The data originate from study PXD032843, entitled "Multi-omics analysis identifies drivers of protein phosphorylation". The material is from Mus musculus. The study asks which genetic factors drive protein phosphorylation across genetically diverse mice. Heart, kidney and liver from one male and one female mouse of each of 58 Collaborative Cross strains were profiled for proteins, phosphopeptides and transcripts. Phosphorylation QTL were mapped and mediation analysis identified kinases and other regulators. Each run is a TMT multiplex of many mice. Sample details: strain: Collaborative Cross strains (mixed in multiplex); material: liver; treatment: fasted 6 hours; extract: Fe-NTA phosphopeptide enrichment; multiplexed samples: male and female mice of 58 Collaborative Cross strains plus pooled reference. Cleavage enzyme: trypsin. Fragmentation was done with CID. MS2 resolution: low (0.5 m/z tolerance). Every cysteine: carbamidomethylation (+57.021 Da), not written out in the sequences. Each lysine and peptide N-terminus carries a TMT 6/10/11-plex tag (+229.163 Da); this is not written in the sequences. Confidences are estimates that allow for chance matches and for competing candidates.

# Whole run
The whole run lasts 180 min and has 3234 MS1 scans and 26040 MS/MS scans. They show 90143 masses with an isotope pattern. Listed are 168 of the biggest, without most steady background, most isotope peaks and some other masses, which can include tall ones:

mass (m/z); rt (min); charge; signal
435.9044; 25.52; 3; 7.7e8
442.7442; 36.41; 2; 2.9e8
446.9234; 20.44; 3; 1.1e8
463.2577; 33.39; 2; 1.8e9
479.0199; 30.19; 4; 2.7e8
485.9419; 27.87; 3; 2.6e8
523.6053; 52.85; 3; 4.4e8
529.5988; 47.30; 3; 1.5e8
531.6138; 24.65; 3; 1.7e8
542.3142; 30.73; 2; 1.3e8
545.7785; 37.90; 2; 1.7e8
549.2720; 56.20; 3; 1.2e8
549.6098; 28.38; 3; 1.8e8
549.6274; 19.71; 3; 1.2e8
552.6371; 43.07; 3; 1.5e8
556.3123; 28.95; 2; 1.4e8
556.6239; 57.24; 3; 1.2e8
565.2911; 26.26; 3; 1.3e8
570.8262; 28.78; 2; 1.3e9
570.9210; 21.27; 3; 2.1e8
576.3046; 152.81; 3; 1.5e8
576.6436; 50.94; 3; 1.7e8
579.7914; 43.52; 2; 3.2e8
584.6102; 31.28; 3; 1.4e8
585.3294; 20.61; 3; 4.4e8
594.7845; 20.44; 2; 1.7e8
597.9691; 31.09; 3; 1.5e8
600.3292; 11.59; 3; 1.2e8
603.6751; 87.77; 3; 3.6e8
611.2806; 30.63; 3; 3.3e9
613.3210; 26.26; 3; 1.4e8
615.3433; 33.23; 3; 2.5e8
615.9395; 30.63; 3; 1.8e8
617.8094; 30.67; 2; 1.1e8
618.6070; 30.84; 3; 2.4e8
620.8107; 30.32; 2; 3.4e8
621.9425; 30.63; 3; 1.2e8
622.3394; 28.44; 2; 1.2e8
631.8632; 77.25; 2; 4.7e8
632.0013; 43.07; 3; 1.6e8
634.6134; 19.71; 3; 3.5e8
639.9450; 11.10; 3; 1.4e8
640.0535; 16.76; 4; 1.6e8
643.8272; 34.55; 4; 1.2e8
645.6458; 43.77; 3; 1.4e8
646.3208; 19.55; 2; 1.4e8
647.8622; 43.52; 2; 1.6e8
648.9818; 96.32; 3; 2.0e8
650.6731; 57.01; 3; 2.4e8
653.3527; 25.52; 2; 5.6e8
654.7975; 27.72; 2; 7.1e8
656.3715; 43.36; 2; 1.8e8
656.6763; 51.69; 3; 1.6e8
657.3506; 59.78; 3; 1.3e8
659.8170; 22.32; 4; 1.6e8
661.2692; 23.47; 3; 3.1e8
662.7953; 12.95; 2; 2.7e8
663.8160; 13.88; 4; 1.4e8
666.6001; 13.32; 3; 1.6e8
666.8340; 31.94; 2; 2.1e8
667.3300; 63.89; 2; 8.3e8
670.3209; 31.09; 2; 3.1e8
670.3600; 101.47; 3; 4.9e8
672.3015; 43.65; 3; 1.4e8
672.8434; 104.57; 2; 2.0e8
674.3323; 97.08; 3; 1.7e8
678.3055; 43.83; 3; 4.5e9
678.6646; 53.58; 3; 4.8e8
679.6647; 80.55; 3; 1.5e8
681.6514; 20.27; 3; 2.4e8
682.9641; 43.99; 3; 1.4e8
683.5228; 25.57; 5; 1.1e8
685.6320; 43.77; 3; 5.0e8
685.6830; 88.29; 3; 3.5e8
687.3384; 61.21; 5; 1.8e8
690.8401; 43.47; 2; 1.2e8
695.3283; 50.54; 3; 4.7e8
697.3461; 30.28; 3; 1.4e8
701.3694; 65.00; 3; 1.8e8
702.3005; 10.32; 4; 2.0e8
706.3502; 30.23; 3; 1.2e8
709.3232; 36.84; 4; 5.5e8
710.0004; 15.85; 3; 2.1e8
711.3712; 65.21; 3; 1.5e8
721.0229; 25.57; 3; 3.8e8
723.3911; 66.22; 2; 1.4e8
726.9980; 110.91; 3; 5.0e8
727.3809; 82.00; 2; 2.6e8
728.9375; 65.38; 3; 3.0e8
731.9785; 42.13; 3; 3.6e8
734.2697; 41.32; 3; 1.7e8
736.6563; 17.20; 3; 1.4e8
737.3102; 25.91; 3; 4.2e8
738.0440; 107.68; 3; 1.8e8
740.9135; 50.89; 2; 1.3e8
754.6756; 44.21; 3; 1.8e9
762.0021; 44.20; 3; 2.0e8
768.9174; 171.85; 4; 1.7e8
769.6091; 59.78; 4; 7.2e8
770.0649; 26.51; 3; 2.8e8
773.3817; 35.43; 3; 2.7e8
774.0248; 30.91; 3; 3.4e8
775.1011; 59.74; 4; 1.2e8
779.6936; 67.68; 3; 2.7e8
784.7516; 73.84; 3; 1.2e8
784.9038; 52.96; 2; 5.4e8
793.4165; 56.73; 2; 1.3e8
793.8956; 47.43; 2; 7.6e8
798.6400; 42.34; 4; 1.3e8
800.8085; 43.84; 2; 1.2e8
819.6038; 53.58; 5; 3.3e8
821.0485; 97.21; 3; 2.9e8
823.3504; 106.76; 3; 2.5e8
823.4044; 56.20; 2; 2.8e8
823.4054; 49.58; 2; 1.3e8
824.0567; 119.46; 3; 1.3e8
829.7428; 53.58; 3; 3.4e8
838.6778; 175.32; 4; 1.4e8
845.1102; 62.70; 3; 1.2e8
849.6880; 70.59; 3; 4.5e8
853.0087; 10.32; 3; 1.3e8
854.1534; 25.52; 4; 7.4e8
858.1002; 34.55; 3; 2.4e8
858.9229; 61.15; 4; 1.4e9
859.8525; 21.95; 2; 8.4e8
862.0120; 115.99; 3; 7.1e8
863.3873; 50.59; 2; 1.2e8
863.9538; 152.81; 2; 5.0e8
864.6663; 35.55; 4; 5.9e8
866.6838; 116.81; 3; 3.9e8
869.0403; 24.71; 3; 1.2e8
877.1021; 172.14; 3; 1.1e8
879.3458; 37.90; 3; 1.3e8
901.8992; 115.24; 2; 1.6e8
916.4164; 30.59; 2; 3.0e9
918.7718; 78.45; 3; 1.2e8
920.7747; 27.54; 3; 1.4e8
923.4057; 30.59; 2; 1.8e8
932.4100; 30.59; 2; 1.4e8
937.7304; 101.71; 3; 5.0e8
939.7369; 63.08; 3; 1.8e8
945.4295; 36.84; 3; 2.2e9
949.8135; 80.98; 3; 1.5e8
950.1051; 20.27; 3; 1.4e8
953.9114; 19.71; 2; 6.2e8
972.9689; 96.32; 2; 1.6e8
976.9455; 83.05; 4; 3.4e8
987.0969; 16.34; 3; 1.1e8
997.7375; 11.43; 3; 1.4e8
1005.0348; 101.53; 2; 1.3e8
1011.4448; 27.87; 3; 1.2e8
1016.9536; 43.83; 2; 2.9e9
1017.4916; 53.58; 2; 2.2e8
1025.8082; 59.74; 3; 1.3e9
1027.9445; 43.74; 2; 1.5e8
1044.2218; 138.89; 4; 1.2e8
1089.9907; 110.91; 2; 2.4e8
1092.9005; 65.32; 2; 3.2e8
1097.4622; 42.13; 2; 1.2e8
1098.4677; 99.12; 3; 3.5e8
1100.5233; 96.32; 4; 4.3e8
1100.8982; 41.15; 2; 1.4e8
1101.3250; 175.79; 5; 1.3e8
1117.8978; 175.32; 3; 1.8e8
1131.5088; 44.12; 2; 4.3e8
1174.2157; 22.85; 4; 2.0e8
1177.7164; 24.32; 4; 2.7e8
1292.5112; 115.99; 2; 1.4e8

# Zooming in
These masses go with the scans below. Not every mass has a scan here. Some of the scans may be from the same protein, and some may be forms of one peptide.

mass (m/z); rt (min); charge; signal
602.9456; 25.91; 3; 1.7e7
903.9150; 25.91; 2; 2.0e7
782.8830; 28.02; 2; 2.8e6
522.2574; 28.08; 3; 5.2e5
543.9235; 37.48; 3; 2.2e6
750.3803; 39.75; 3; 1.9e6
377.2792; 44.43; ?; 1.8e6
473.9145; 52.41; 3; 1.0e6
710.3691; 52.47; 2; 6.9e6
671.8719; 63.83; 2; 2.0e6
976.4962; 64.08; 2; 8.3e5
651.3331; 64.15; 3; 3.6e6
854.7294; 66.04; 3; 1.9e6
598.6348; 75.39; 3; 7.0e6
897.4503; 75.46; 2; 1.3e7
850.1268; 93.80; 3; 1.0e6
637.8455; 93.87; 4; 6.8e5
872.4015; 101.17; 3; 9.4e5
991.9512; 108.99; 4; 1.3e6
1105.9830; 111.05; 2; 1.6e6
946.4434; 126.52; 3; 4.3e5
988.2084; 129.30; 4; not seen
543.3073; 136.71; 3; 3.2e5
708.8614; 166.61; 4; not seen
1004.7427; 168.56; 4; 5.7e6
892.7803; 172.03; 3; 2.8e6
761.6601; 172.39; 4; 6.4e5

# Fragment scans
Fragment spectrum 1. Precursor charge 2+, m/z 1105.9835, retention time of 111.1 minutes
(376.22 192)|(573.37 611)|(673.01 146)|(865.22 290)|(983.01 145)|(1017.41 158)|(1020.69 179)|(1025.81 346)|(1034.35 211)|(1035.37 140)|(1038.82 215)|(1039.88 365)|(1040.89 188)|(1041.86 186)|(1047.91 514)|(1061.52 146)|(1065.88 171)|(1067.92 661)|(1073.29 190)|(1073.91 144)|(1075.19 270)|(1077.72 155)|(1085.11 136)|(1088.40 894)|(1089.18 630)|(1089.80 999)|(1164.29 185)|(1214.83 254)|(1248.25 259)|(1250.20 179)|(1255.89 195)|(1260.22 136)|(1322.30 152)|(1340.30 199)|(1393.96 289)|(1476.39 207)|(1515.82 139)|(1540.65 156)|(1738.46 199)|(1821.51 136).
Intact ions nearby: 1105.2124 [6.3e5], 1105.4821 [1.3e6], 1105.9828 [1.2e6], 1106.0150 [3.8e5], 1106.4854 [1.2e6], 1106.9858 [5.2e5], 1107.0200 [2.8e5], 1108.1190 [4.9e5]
Peptide candidates: no reliable match

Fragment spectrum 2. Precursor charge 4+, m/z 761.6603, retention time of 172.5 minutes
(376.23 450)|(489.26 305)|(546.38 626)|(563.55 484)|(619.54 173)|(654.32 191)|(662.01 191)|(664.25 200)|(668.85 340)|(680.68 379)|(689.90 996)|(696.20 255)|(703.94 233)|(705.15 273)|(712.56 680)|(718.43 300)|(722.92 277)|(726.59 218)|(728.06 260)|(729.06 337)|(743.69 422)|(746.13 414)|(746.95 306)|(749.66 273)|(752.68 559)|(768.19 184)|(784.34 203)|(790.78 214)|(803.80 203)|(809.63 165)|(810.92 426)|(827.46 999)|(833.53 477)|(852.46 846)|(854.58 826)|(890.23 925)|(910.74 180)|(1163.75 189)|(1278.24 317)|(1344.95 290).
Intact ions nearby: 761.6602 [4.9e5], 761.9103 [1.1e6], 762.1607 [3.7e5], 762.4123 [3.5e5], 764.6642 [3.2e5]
Peptide candidates:
- INES(ph)IGQGDLSELPELHALTAGLK, 0.90
Source protein: Peroxisomal acyl-coenzyme A oxidase 1 (Acox1, Q9R0H0)
Ion assignments: y1 at 376.23, y2 at 489.26, y3 at 546.38, y11^2+ at 689.90, y5 at 718.43, b12-H3PO4^2+ at 728.06, b13-H3PO4^2+ at 784.34, y13^2+ at 810.92, b13^2+ at 833.53, y14^2+ at 854.58, b19^2+ at 1163.75, b22^2+ at 1278.24

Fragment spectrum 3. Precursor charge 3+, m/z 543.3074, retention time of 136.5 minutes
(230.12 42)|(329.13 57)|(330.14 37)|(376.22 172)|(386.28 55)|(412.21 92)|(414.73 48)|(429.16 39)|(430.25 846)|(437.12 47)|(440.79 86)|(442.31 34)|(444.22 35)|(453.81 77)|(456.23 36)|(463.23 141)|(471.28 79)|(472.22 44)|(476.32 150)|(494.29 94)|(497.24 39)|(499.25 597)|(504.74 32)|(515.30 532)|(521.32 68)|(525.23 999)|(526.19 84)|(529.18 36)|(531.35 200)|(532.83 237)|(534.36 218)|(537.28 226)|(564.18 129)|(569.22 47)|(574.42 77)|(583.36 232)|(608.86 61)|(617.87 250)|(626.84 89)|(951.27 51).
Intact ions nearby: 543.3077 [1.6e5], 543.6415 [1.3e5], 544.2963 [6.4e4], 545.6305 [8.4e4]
Peptide candidates:
- S(ph)LGEIAALTSK, 0.90
Source protein: Vinculin (Vcl, Q64727)
Ion assignments: y1 at 376.22, b2-H3PO4 at 412.21, b6^2+ at 440.79, y2 at 463.23, b7^2+ at 476.32, y8^2+ at 531.35, b8^2+ at 532.83, b9-H3PO4^2+ at 534.36, p-H2O^3+ at 537.28, y3 at 564.18, b9-H2O^2+ at 574.42, b9^2+ at 583.36, b10-H2O^2+ at 617.87, b10^2+ at 626.84, b7 at 951.27

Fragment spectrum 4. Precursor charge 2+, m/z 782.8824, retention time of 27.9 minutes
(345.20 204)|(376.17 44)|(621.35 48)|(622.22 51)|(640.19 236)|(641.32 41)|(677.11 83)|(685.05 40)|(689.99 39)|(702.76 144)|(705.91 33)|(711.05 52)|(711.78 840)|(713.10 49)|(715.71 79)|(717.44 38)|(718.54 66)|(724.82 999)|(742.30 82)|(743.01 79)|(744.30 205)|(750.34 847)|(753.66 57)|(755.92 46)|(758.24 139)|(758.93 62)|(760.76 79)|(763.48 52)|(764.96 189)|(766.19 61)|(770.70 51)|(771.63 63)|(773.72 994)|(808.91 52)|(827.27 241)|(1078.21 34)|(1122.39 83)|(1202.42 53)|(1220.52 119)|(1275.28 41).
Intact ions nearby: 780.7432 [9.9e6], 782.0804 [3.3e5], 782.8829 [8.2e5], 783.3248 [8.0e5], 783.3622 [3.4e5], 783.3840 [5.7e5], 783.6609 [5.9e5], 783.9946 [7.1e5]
Peptide candidates:
- DPSQTS(ph)PLGTPR, 0.85
Source protein: Pleckstrin homology domain-containing family A member 6 (Plekha6, Q7TQG1)
Ion assignments: b1 at 345.20, y6-H2O at 622.22, b4-NH3 or y6 at 640.19, b5 at 758.24, p-H2O^2+ at 773.72, b6-H3PO4 at 827.27, y11-H3PO4 at 1122.39, y11-H2O at 1202.42, y11 at 1220.52

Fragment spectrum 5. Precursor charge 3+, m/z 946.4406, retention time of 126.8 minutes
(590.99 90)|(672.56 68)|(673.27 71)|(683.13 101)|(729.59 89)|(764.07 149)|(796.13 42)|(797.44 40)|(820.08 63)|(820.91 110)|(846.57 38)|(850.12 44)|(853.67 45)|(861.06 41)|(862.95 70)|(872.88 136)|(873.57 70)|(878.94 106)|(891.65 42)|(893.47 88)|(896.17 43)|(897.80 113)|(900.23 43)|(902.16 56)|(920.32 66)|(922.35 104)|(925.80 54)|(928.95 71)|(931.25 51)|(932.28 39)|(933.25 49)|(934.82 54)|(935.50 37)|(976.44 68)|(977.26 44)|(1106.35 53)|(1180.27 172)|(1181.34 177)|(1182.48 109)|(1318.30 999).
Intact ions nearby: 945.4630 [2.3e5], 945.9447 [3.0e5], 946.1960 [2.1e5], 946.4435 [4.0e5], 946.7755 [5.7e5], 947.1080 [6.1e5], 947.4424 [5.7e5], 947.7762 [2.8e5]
Peptide candidates:
- APS(ph)PPTTYGYISIPTCSGLADM(ox)GR, 0.40
- APSPPT(ph)TYGYISIPTCSGLADM(ox)GR, 0.05
These differ only in where the modification sits.
Source protein: Roundabout homolog 4 (Robo4, Q8C310), if the peptide is right
Ion assignments, assuming the first: y11^2+ at 590.99, b11^2+ at 729.59, b12-H2O^2+ at 764.07, y11 at 1180.27, b21-H3PO4^2+ or b9 at 1181.34

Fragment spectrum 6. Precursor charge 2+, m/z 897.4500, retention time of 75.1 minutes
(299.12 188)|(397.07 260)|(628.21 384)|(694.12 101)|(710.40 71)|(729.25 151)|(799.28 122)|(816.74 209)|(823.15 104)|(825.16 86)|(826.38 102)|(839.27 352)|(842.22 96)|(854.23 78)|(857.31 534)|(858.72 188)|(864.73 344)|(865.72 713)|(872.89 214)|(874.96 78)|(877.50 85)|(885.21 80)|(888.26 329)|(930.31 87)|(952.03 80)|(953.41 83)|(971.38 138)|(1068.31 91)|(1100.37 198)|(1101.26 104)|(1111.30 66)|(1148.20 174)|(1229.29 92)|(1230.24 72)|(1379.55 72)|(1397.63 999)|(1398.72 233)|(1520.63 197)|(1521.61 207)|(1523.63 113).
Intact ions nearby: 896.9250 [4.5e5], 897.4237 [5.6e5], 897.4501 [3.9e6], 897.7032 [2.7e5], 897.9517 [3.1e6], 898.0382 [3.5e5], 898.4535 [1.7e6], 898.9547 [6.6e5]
Peptide candidates:
- S(ph)PAEEELTPSAVVR, 0.99
Source protein: Pleckstrin homology domain-containing family A member 6 (Plekha6, Q7TQG1)
Ion assignments: b1 at 397.07, y6 at 628.21, b4 at 694.12, y7 at 729.25, b5 at 823.15, y8 at 842.22, b6-H3PO4 at 854.23, p-H2O^2+ at 888.26, y9-H2O at 953.41, y9 at 971.38, b8-H3PO4 at 1068.31, y10 at 1100.37, y10 13C at 1101.26, y13-H2O at 1379.55, y13 at 1397.63, y13 13C at 1398.72, b12 at 1520.63, b13-H3PO4 at 1521.61

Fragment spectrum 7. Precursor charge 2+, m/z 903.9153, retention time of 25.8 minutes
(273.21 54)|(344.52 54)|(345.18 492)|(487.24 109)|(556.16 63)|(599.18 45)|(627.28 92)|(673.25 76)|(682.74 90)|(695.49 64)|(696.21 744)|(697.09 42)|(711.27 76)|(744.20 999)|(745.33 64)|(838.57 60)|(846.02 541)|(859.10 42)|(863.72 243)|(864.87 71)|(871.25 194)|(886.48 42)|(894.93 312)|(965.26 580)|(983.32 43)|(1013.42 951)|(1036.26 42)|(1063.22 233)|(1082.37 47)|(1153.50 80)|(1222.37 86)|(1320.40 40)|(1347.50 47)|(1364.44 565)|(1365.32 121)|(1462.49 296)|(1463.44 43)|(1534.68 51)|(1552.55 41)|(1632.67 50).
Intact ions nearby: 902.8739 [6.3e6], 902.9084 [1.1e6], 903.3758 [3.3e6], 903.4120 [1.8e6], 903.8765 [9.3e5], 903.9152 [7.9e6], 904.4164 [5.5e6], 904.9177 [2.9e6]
Peptide candidates:
- DPNAS(ph)PGDAGEQAIR, 0.99
Source protein: Vinculin (Vcl, Q64727)
Ion assignments: b1 at 345.18, y4 at 487.24, b3 at 556.16, b4 at 627.28, y6 at 673.25, y14-H3PO4^2+ at 682.74, b5-H3PO4 at 696.21, b5-H3PO4 13C at 697.09, y7 at 744.20, y7 13C at 745.33, p-H2O^2+ at 894.93, b8-H3PO4 at 965.26, y10 at 1013.42, b9-H3PO4 at 1036.26, b8 at 1063.22, y11-H3PO4 at 1082.37, y12-H3PO4 at 1153.50, b11-H3PO4 at 1222.37, b11 at 1320.40, y13-H2O at 1347.50, y14-H3PO4 at 1364.44, y14 at 1462.49, y14 13C at 1463.44, b14-H3PO4 at 1534.68, b14 at 1632.67

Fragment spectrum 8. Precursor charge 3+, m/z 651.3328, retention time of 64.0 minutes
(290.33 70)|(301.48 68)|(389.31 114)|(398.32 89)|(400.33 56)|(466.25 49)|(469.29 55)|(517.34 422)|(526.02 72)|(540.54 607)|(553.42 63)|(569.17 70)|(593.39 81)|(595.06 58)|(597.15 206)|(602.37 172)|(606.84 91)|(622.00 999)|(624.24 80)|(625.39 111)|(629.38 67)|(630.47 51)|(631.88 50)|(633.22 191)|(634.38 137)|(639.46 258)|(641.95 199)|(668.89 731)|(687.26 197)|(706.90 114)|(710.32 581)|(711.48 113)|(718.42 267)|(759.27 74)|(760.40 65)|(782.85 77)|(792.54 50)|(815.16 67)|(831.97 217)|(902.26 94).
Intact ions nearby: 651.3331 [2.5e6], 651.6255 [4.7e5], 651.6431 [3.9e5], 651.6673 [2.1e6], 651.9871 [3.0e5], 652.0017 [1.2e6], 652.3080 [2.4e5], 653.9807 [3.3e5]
Peptide candidates:
- APAAIGPY(ph)SQAVQVDR, 0.85
- APAAIGPYS(ph)QAVQVDR, 0.10
These differ only in where the modification sits.
Source protein: 2-iminobutanoate/2-iminopropanoate deaminase (Rida, P52760)
Ion assignments, assuming the first: y2 at 290.33, y3 at 389.31, b2 at 398.32, b3 at 469.29, y4 at 517.34, b8^2+ at 526.02, b4 at 540.54, y10^2+ at 622.00, b10^2+ at 633.22, b11^2+ at 668.89, y6 at 687.26, y12^2+ at 706.90, b6 at 710.32, b6 13C at 711.48, b12^2+ at 718.42, b14^2+ at 831.97

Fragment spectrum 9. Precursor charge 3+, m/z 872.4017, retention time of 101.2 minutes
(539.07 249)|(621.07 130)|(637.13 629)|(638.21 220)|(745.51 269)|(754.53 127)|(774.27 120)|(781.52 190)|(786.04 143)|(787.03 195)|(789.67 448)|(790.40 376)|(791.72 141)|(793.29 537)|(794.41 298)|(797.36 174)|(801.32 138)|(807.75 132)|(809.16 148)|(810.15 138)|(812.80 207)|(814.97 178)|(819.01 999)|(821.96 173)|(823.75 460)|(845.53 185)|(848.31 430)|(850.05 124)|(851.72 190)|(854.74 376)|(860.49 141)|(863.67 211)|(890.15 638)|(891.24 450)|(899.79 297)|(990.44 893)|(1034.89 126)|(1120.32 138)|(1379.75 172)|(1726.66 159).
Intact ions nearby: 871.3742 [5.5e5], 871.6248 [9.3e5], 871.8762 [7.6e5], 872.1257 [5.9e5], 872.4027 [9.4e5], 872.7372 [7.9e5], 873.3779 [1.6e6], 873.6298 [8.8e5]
Peptide candidates:
- DFTAEPTENGSEAFPGVPS(ph)PTR, 0.75
- DFTAEPTENGSEAFPGVPSPT(ph)R, 0.15
These differ only in where the modification sits.
Source protein: NHS-like protein 1 (Nhsl1, Q8CAF4)
Ion assignments, assuming the first: y5 at 637.13, b12-H2O^2+ at 745.51, b12^2+ at 754.53, b13^2+ at 789.67, y7 or b5 at 793.29, y15^2+ at 812.80, y16^2+ or b14^2+ at 863.67, y8 at 890.15, y8 13C at 891.24, b17^2+ at 990.44, b8 at 1120.32

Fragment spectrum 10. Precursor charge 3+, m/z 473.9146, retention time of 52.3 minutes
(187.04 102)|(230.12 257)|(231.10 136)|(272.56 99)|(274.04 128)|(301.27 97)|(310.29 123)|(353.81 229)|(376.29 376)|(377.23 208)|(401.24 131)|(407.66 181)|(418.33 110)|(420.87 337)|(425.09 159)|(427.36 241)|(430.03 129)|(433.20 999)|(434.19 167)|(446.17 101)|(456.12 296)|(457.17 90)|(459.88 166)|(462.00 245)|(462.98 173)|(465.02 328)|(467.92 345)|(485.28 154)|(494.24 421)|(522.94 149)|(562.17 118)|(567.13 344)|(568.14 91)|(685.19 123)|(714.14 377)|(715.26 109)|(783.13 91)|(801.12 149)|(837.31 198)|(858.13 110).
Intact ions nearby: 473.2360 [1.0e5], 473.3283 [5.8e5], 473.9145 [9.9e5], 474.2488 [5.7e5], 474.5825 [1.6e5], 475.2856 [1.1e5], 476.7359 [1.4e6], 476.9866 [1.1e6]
Peptide candidates:
- S(ph)AVFSGEGK, 0.98
Source protein: Pleckstrin homology domain-containing family A member 6 (Plekha6, Q7TQG1)
Ion assignments: y4^2+ at 310.29, y5^2+ at 353.81, y1 at 376.29, b5^2+ at 401.24, b6-H2O^2+ at 420.87, y6^2+ at 427.36, b6^2+ at 430.03, y2 at 433.20, y2 13C at 434.19, b7-H2O^2+ at 485.28, b7^2+ at 494.24, b8^2+ at 522.94, y3 at 562.17, b3 at 567.13, b3 13C at 568.14, b4 at 714.14, b4 13C at 715.26, b5 at 801.12, b6 at 858.13

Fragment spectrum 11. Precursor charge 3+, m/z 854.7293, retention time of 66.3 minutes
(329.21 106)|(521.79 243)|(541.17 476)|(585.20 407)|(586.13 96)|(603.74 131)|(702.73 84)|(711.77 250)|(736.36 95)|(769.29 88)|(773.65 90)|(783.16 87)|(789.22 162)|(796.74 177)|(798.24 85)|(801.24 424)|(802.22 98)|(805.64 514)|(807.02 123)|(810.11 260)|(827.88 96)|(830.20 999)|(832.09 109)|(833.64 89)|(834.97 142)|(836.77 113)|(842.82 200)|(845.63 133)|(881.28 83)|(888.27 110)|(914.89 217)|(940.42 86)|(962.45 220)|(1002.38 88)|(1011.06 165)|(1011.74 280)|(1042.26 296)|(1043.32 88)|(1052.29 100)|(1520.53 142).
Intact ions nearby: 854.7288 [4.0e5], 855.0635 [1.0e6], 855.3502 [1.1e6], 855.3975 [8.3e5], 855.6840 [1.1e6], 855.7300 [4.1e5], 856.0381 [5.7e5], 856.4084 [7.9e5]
Peptide candidates:
- ANGLPSGPET(ph)ASEPGSPYPDGPR, 0.50
- ANGLPSGPETAS(ph)EPGSPYPDGPR, 0.25
- ANGLPS(ph)GPETASEPGSPYPDGPR, 0.15
These differ only in where the modification sits.
Source protein: Pleckstrin homology domain-containing family A member 6 (Plekha6, Q7TQG1)
Ion assignments, assuming the first: y3 at 329.21, y10^2+ at 521.79, y5 at 541.17, b4 at 585.20, b11-H3PO4^2+ at 603.74, b13-H3PO4^2+ at 711.77, b6 at 769.29, y7-H2O at 783.16, b15-H3PO4^2+ at 789.22, y7 at 801.24, y7 13C at 802.22, b16^2+ or b17-H3PO4^2+ at 881.28, y8 at 888.27, y19-H3PO4^2+ at 940.42, b18-H3PO4^2+ at 962.45, b18-H2O^2+ at 1002.38, b19-H3PO4^2+ at 1011.06, b18^2+ at 1011.74, y10 at 1042.26, y10 13C at 1043.32, b9 at 1052.29, b13 at 1520.53

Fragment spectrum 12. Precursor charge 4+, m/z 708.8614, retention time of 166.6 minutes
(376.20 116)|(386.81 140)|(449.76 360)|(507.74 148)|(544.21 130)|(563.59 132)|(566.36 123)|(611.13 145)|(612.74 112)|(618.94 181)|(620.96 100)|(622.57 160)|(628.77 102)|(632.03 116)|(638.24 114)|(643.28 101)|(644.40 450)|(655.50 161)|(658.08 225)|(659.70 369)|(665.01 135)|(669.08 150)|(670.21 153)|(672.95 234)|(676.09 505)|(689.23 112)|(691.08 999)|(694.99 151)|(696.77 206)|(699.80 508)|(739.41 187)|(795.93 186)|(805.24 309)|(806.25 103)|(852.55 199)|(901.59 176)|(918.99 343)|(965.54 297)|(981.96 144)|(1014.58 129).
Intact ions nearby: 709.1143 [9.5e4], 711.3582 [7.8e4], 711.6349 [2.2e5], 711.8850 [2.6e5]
Peptide candidates:
- AAATFNPELITHILDGS(ph)PENTRR, 0.98
Source protein: Peroxisomal acyl-coenzyme A oxidase 1 (Acox1, Q9R0H0)
Ion assignments: y6^2+ at 386.81, y8-H3PO4^2+ at 449.76, b4 at 544.21, y10^2+ at 612.74, y16^3+ or y17-H3PO4^3+ at 644.40, y13-H3PO4^2+ or b12-H2O^2+ at 739.41, y14-H3PO4^2+ or b13-H2O^2+ at 795.93, b13^2+ at 805.24, y15-H3PO4^2+ or b14-H2O^2+ at 852.55, y15^2+ at 901.59, b15^2+ at 918.99, b17-H3PO4^2+ at 981.96, y17^2+ or b8-NH3 at 1014.58

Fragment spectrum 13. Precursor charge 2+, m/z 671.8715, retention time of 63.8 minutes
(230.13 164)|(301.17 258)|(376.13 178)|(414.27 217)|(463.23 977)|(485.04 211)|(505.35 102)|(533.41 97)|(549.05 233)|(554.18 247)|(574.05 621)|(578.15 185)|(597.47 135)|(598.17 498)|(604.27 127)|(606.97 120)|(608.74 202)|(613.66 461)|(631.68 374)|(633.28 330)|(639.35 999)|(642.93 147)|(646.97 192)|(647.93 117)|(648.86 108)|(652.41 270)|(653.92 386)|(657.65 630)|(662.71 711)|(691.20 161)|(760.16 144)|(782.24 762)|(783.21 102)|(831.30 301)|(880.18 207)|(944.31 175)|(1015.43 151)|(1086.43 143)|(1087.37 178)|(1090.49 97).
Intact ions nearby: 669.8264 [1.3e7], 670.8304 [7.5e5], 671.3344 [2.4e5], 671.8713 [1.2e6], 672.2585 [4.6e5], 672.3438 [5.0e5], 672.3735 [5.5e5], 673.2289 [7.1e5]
Peptide candidates:
- ALAS(ph)IDSK, 0.99
Source protein: Vinculin (Vcl, Q64727)
Ion assignments: b1 at 301.17, y1 at 376.13, b2 at 414.27, y2 at 463.23, b3 at 485.04, b4-H3PO4 at 554.18, y3 at 578.15, b4 at 652.41, p-H2O^2+ at 662.71, y4 at 691.20, y5-H3PO4 at 760.16, b6-H3PO4 at 782.24, b6-H3PO4 13C at 783.21, y6-H3PO4 at 831.30, b6 at 880.18, y7-H3PO4 at 944.31

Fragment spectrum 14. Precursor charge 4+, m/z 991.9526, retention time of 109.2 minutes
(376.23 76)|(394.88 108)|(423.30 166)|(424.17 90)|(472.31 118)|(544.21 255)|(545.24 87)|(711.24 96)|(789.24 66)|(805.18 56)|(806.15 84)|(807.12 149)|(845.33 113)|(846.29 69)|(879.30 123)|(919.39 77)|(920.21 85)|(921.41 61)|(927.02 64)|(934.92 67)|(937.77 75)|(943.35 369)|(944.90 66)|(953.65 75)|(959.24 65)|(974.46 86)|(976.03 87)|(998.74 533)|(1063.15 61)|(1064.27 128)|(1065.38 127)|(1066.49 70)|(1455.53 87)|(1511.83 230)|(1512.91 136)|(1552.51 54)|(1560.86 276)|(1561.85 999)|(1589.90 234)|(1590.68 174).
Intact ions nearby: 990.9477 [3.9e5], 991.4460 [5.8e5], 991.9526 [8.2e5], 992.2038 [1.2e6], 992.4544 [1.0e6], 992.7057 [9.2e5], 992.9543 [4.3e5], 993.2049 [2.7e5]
Peptide candidates:
- GREDPGQVSSFFNSEEAES(ph)GEDEDIVGPM(ox)PAK, 0.55
- GREDPGQVSSFFNS(ph)EEAESGEDEDIVGPM(ox)PAK, 0.15
- GREDPGQVSS(ph)FFNSEEAESGEDEDIVGPM(ox)PAK, 0.10
- GREDPGQVS(ph)SFFNSEEAESGEDEDIVGPM(ox)PAK, 0.10
These differ only in where the modification sits.
Source protein: GPALPP motifs-containing protein 1 (Gpalpp1, Q69ZC8)
Ion assignments, assuming the first: y1 at 376.23, y5^2+ at 394.88, y6^2+ at 423.30, y3 or a3 at 544.21, y6 at 845.33, y6 13C at 846.29, b16^2+ at 998.74, b26-H3PO4^2+ at 1511.83, b26^2+ at 1560.86

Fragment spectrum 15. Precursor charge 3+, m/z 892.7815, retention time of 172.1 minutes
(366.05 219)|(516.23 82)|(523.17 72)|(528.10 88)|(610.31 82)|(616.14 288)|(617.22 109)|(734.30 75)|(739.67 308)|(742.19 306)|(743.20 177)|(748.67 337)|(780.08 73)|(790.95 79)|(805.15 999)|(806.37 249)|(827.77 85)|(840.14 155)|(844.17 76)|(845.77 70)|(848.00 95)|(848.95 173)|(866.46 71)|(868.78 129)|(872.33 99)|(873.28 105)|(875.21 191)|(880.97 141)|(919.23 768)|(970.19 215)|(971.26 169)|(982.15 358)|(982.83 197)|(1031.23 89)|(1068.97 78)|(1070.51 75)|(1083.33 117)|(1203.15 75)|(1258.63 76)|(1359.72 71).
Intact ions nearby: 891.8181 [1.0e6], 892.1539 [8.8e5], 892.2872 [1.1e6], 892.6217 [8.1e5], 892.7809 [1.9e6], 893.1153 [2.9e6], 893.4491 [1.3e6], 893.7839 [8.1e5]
Peptide candidates:
- AAATFNPELITHILDGS(ph)PENTR, 0.90
Source protein: Peroxisomal acyl-coenzyme A oxidase 1 (Acox1, Q9R0H0)
Ion assignments: a4 or b8^2+ at 516.23, y5 at 616.14, y5 13C at 617.22, y7-H3PO4 at 742.19, y7-H3PO4 13C at 743.20, b12^2+ at 748.67, b6 or b13^2+ at 805.15, y7 at 840.14, b15^2+ at 919.23, y9-H3PO4 at 970.19, y9-H3PO4 13C at 971.26, b17-H3PO4^2+ at 982.15, b8 or b17^2+ at 1031.23, y19-H3PO4^2+ at 1068.97, b18-H2O^2+ at 1070.51, y10-H3PO4 at 1083.33

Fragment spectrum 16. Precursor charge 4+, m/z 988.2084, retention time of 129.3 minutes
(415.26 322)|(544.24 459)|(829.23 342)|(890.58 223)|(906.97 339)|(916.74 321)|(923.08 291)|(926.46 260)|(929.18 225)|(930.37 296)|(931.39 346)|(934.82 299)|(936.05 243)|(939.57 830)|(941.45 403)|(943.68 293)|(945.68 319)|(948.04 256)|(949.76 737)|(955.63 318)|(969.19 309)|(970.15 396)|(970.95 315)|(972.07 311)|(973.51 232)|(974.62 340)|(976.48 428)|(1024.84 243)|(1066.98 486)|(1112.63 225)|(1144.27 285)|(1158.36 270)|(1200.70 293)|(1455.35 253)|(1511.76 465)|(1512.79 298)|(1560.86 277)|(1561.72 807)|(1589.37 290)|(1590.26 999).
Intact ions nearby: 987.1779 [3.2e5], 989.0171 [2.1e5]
Peptide candidates:
- GREDPGQVSSFFNS(ph)EEAESGEDEDIVGPMPAK selected as M+1, 0.20
- GREDPGQVSS(ph)FFNSEEAESGEDEDIVGPMPAK selected as M+1, 0.10
- GREDPGQVS(ph)SFFNSEEAESGEDEDIVGPMPAK selected as M+1, 0.10
- GREDPGQVSSFFNSEEAES(ph)GEDEDIVGPMPAK selected as M+1, 0.10
These differ only in where the modification sits.
Source protein: GPALPP motifs-containing protein 1 (Gpalpp1, Q69ZC8), if the peptide is right
Ion assignments, assuming the first: a2 or y6^2+ at 415.26, y3 at 544.24, y6 at 829.23, b7 at 969.19, b17-H3PO4^2+ at 1024.84, y18^2+ at 1066.98, y20-H3PO4^2+ at 1158.36, b26-H3PO4^2+ at 1511.76, b26^2+ at 1560.86, b27^2+ at 1589.37

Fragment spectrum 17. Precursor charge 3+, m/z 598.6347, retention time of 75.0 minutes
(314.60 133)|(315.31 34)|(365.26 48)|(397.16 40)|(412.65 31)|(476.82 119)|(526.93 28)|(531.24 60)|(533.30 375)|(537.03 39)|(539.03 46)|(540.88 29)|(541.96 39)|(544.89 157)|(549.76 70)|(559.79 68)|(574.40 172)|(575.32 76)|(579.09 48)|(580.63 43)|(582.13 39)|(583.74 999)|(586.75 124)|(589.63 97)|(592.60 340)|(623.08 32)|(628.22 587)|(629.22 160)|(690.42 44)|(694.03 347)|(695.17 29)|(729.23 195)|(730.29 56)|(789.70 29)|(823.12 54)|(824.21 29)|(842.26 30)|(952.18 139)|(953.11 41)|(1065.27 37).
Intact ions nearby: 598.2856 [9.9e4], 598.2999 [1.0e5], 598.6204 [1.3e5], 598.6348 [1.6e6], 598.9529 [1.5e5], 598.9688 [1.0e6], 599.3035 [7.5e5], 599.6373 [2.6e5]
Same neutral mass as scan 6, at another charge and at about the same time. The peaks in common include scan 6's b4, b5, y6, y7 and y8.
Peptide candidates:
- S(ph)PAEEELTPSAVVR, 0.99
Source protein: Pleckstrin homology domain-containing family A member 6 (Plekha6, Q7TQG1)
Ion assignments: y6^2+ at 314.60, y7^2+ at 365.26, y5 at 531.24, b7^2+ at 533.30, a3 at 537.03, b8^2+ at 583.74, p-H2O^3+ at 592.60, b9-H2O^2+ at 623.08, y6 at 628.22, y6 13C at 629.22, b4 at 694.03, b4 13C at 695.17, y7 at 729.23, y7 13C at 730.29, b5 at 823.12, b5 13C at 824.21, y8 at 842.26, b6 at 952.18, b6 13C at 953.11, b7 at 1065.27

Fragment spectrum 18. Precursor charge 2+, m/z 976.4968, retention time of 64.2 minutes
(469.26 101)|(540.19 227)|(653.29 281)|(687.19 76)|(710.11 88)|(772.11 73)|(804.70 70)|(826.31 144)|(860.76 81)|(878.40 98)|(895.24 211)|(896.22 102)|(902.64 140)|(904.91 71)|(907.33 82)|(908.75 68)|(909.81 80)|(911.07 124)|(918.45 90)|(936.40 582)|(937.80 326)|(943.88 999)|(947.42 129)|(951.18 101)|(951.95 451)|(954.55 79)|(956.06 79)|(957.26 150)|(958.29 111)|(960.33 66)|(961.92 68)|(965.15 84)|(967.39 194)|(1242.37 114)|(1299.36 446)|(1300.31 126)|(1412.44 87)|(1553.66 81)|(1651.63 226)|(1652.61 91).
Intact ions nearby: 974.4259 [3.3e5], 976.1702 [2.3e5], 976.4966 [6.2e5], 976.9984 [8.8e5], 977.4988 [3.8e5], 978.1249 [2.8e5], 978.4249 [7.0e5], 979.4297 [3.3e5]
The same neutral mass as scan 8, at another charge and at about the same time. The peaks in common include scan 8's b3, b4, b6 and y6.
Peptide candidates:
- APAAIGPY(ph)SQAVQVDR, 0.55
- APAAIGPYS(ph)QAVQVDR, 0.35
These differ only in where the modification sits.
Source protein: 2-iminobutanoate/2-iminopropanoate deaminase (Rida, P52760)
Ion assignments, assuming the first: b3 at 469.26, b4 at 540.19, b5 at 653.29, y6 at 687.19, b6 at 710.11, y15^2+ at 826.31, p-H2O^2+ at 967.39, y10 at 1242.37, y11 at 1299.36, y11 13C at 1300.31, y12 at 1412.44, y15 at 1651.63, y15 13C at 1652.61

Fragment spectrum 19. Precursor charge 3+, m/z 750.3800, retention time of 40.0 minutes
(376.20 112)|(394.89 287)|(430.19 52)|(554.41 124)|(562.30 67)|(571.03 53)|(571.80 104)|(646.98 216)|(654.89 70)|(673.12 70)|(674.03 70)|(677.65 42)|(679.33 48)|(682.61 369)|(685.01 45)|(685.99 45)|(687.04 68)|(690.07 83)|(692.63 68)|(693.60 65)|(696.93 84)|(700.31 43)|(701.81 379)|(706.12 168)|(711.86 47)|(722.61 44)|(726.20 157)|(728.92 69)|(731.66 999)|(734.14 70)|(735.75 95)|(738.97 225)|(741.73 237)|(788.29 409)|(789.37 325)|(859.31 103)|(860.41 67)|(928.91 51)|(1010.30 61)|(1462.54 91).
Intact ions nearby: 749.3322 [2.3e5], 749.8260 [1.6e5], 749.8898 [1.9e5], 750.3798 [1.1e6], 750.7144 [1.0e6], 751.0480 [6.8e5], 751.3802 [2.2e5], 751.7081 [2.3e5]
Peptide candidates:
- QEAGTGPAS(ph)PGQAPESVK, 0.90
Source protein: Krueppel-like factor 15 (Klf15, Q9EPW2)
Ion assignments: y1 at 376.20, y5^2+ at 394.89, y6^2+ at 430.19, b10-H3PO4^2+ or b9^2+ at 554.41, y3 at 562.30, y9^2+ at 571.80, b12-H3PO4^2+ at 646.98, y10^2+ at 654.89, y4-H2O at 673.12, b13-H3PO4^2+ at 682.61, y11^2+ or y12-H3PO4^2+ at 690.07, b13^2+ at 731.66, y12^2+ at 738.97, y5 at 788.29, y6 at 859.31, y6 13C at 860.41, b9-H3PO4 at 1010.30

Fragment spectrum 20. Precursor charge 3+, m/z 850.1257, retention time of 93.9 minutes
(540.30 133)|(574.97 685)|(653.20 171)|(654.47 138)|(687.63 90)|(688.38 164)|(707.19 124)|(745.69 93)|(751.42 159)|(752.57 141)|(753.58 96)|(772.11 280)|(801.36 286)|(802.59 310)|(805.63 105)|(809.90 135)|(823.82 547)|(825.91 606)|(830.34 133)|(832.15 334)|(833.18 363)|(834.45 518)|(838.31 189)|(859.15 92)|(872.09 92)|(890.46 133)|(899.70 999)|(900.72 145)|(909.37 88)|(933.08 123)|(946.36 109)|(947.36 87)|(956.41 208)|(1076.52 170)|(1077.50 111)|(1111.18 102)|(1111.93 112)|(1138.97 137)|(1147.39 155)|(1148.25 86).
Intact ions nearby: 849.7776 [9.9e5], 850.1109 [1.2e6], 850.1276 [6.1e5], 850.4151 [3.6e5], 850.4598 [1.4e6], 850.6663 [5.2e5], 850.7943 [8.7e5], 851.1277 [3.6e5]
Peptide candidates:
- S(ph)LQLPASPAPEPSTRPAYK, 0.85
Source protein: Pleckstrin homology domain-containing family A member 6 (Plekha6, Q7TQG1)
Ion assignments: b3-H3PO4 at 540.30, y8^2+ at 574.97, y10^2+ at 688.38, b4 at 751.42, y12^2+ at 772.11, b5-H2O at 830.34, b14-H2O^2+ at 834.45, y15^2+ at 899.70, y16^2+ or b17-H3PO4^2+ at 956.41, y18^2+ or b9-H3PO4 at 1076.52

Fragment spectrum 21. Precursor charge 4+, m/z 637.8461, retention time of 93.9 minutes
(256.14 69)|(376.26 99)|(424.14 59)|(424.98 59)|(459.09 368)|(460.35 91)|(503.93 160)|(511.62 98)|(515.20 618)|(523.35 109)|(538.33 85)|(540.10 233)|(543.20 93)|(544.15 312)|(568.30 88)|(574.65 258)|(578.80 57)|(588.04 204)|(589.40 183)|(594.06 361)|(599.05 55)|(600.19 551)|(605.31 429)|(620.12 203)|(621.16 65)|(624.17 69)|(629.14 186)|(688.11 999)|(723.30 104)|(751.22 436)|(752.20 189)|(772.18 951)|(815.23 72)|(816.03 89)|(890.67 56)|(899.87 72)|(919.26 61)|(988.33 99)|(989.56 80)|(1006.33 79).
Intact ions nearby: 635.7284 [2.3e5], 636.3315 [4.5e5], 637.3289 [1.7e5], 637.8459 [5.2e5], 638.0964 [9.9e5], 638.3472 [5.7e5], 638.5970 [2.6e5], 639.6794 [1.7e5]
The same neutral mass as scan 20, in a different charge state and at about the same time. The peaks in common include scan 20's b4, y10^2+, y12^2+ and y15^2+.
Peptide candidates:
- S(ph)LQLPASPAPEPSTRPAYK, 0.90
Source protein: Pleckstrin homology domain-containing family A member 6 (Plekha6, Q7TQG1)
Ion assignments: y1 at 376.26, y10^3+ at 459.09, b6^2+ at 460.35, y12^3+ at 515.20, y13^3+ at 544.15, b9-H2O^2+ at 578.80, b9^2+ at 588.04, y15^3+ at 600.19, y10^2+ at 688.11, y11^2+ or a4 at 723.30, b4 at 751.22, b4 13C at 752.20, y12^2+ at 772.18, y15-H2O^2+ at 890.67, y15^2+ at 899.87, b6 at 919.26, b7 at 1006.33

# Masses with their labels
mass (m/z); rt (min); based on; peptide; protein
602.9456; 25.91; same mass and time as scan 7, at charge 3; DPNAS(ph)PGDAGEQAIR; Vcl
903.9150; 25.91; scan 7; DPNAS(ph)PGDAGEQAIR; Vcl
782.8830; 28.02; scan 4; DPSQTS(ph)PLGTPR; Plekha6
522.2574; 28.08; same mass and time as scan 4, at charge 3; DPSQTS(ph)PLGTPR; Plekha6
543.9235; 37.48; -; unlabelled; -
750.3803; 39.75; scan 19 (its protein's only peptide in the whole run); QEAGTGPAS(ph)PGQAPESVK; Klf15 (rests on one peptide)
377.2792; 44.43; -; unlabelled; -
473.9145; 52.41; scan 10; S(ph)AVFSGEGK; Plekha6
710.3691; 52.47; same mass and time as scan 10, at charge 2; S(ph)AVFSGEGK; Plekha6
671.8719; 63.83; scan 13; ALAS(ph)IDSK; Vcl
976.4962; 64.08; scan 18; APAAIGPY(ph)SQAVQVDR (site uncertain); Rida
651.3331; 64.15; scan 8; APAAIGPY(ph)SQAVQVDR (site uncertain); Rida
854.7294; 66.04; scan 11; ANGLPSGPET(ph)ASEPGSPYPDGPR (site uncertain); Plekha6
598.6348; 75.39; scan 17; S(ph)PAEEELTPSAVVR; Plekha6
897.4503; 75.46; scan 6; S(ph)PAEEELTPSAVVR; Plekha6
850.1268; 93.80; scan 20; S(ph)LQLPASPAPEPSTRPAYK; Plekha6
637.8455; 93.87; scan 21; S(ph)LQLPASPAPEPSTRPAYK; Plekha6
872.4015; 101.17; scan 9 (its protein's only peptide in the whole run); DFTAEPTENGSEAFPGVPS(ph)PTR (site uncertain); Nhsl1 (rests on one peptide)
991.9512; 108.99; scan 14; GREDPGQVSSFFNSEEAES(ph)GEDEDIVGPM(ox)PAK (site uncertain); Gpalpp1
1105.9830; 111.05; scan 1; unlabelled; -
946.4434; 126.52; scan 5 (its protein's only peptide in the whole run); APS(ph)PPTTYGYISIPTCSGLADM(ox)GR (only a guess); Robo4, if the peptide is right (rests on one peptide)
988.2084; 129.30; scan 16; GREDPGQVSSFFNS(ph)EEAESGEDEDIVGPMPAK selected as M+1 (only a guess); Gpalpp1, if the peptide is right
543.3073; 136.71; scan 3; S(ph)LGEIAALTSK; Vcl
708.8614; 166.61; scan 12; AAATFNPELITHILDGS(ph)PENTRR; Acox1
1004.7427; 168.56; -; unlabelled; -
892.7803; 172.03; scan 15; AAATFNPELITHILDGS(ph)PENTR; Acox1
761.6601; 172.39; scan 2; INES(ph)IGQGDLSELPELHALTAGLK; Acox1

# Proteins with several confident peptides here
- Scans 2, 12 and 15: 3 peptides of Peroxisomal acyl-coenzyme A oxidase 1 (Acox1, Q9R0H0). These scans cover residues 10-32 and 355-378 of its 661 residues.
- Scans 3, 7 and 13: 3 peptides of Vinculin (Vcl, Q64727). These scans cover residues 269-276, 286-300 and 434-444 of its 1066 residues.
- Scans 4, 6, 10, 11, 17, 20 and 21: 5 peptides of Pleckstrin homology domain-containing family A member 6 (Plekha6, Q7TQG1). These scans cover residues 236-258, 859-870, 901-914, 933-941 and 967-985 of its 1173 residues.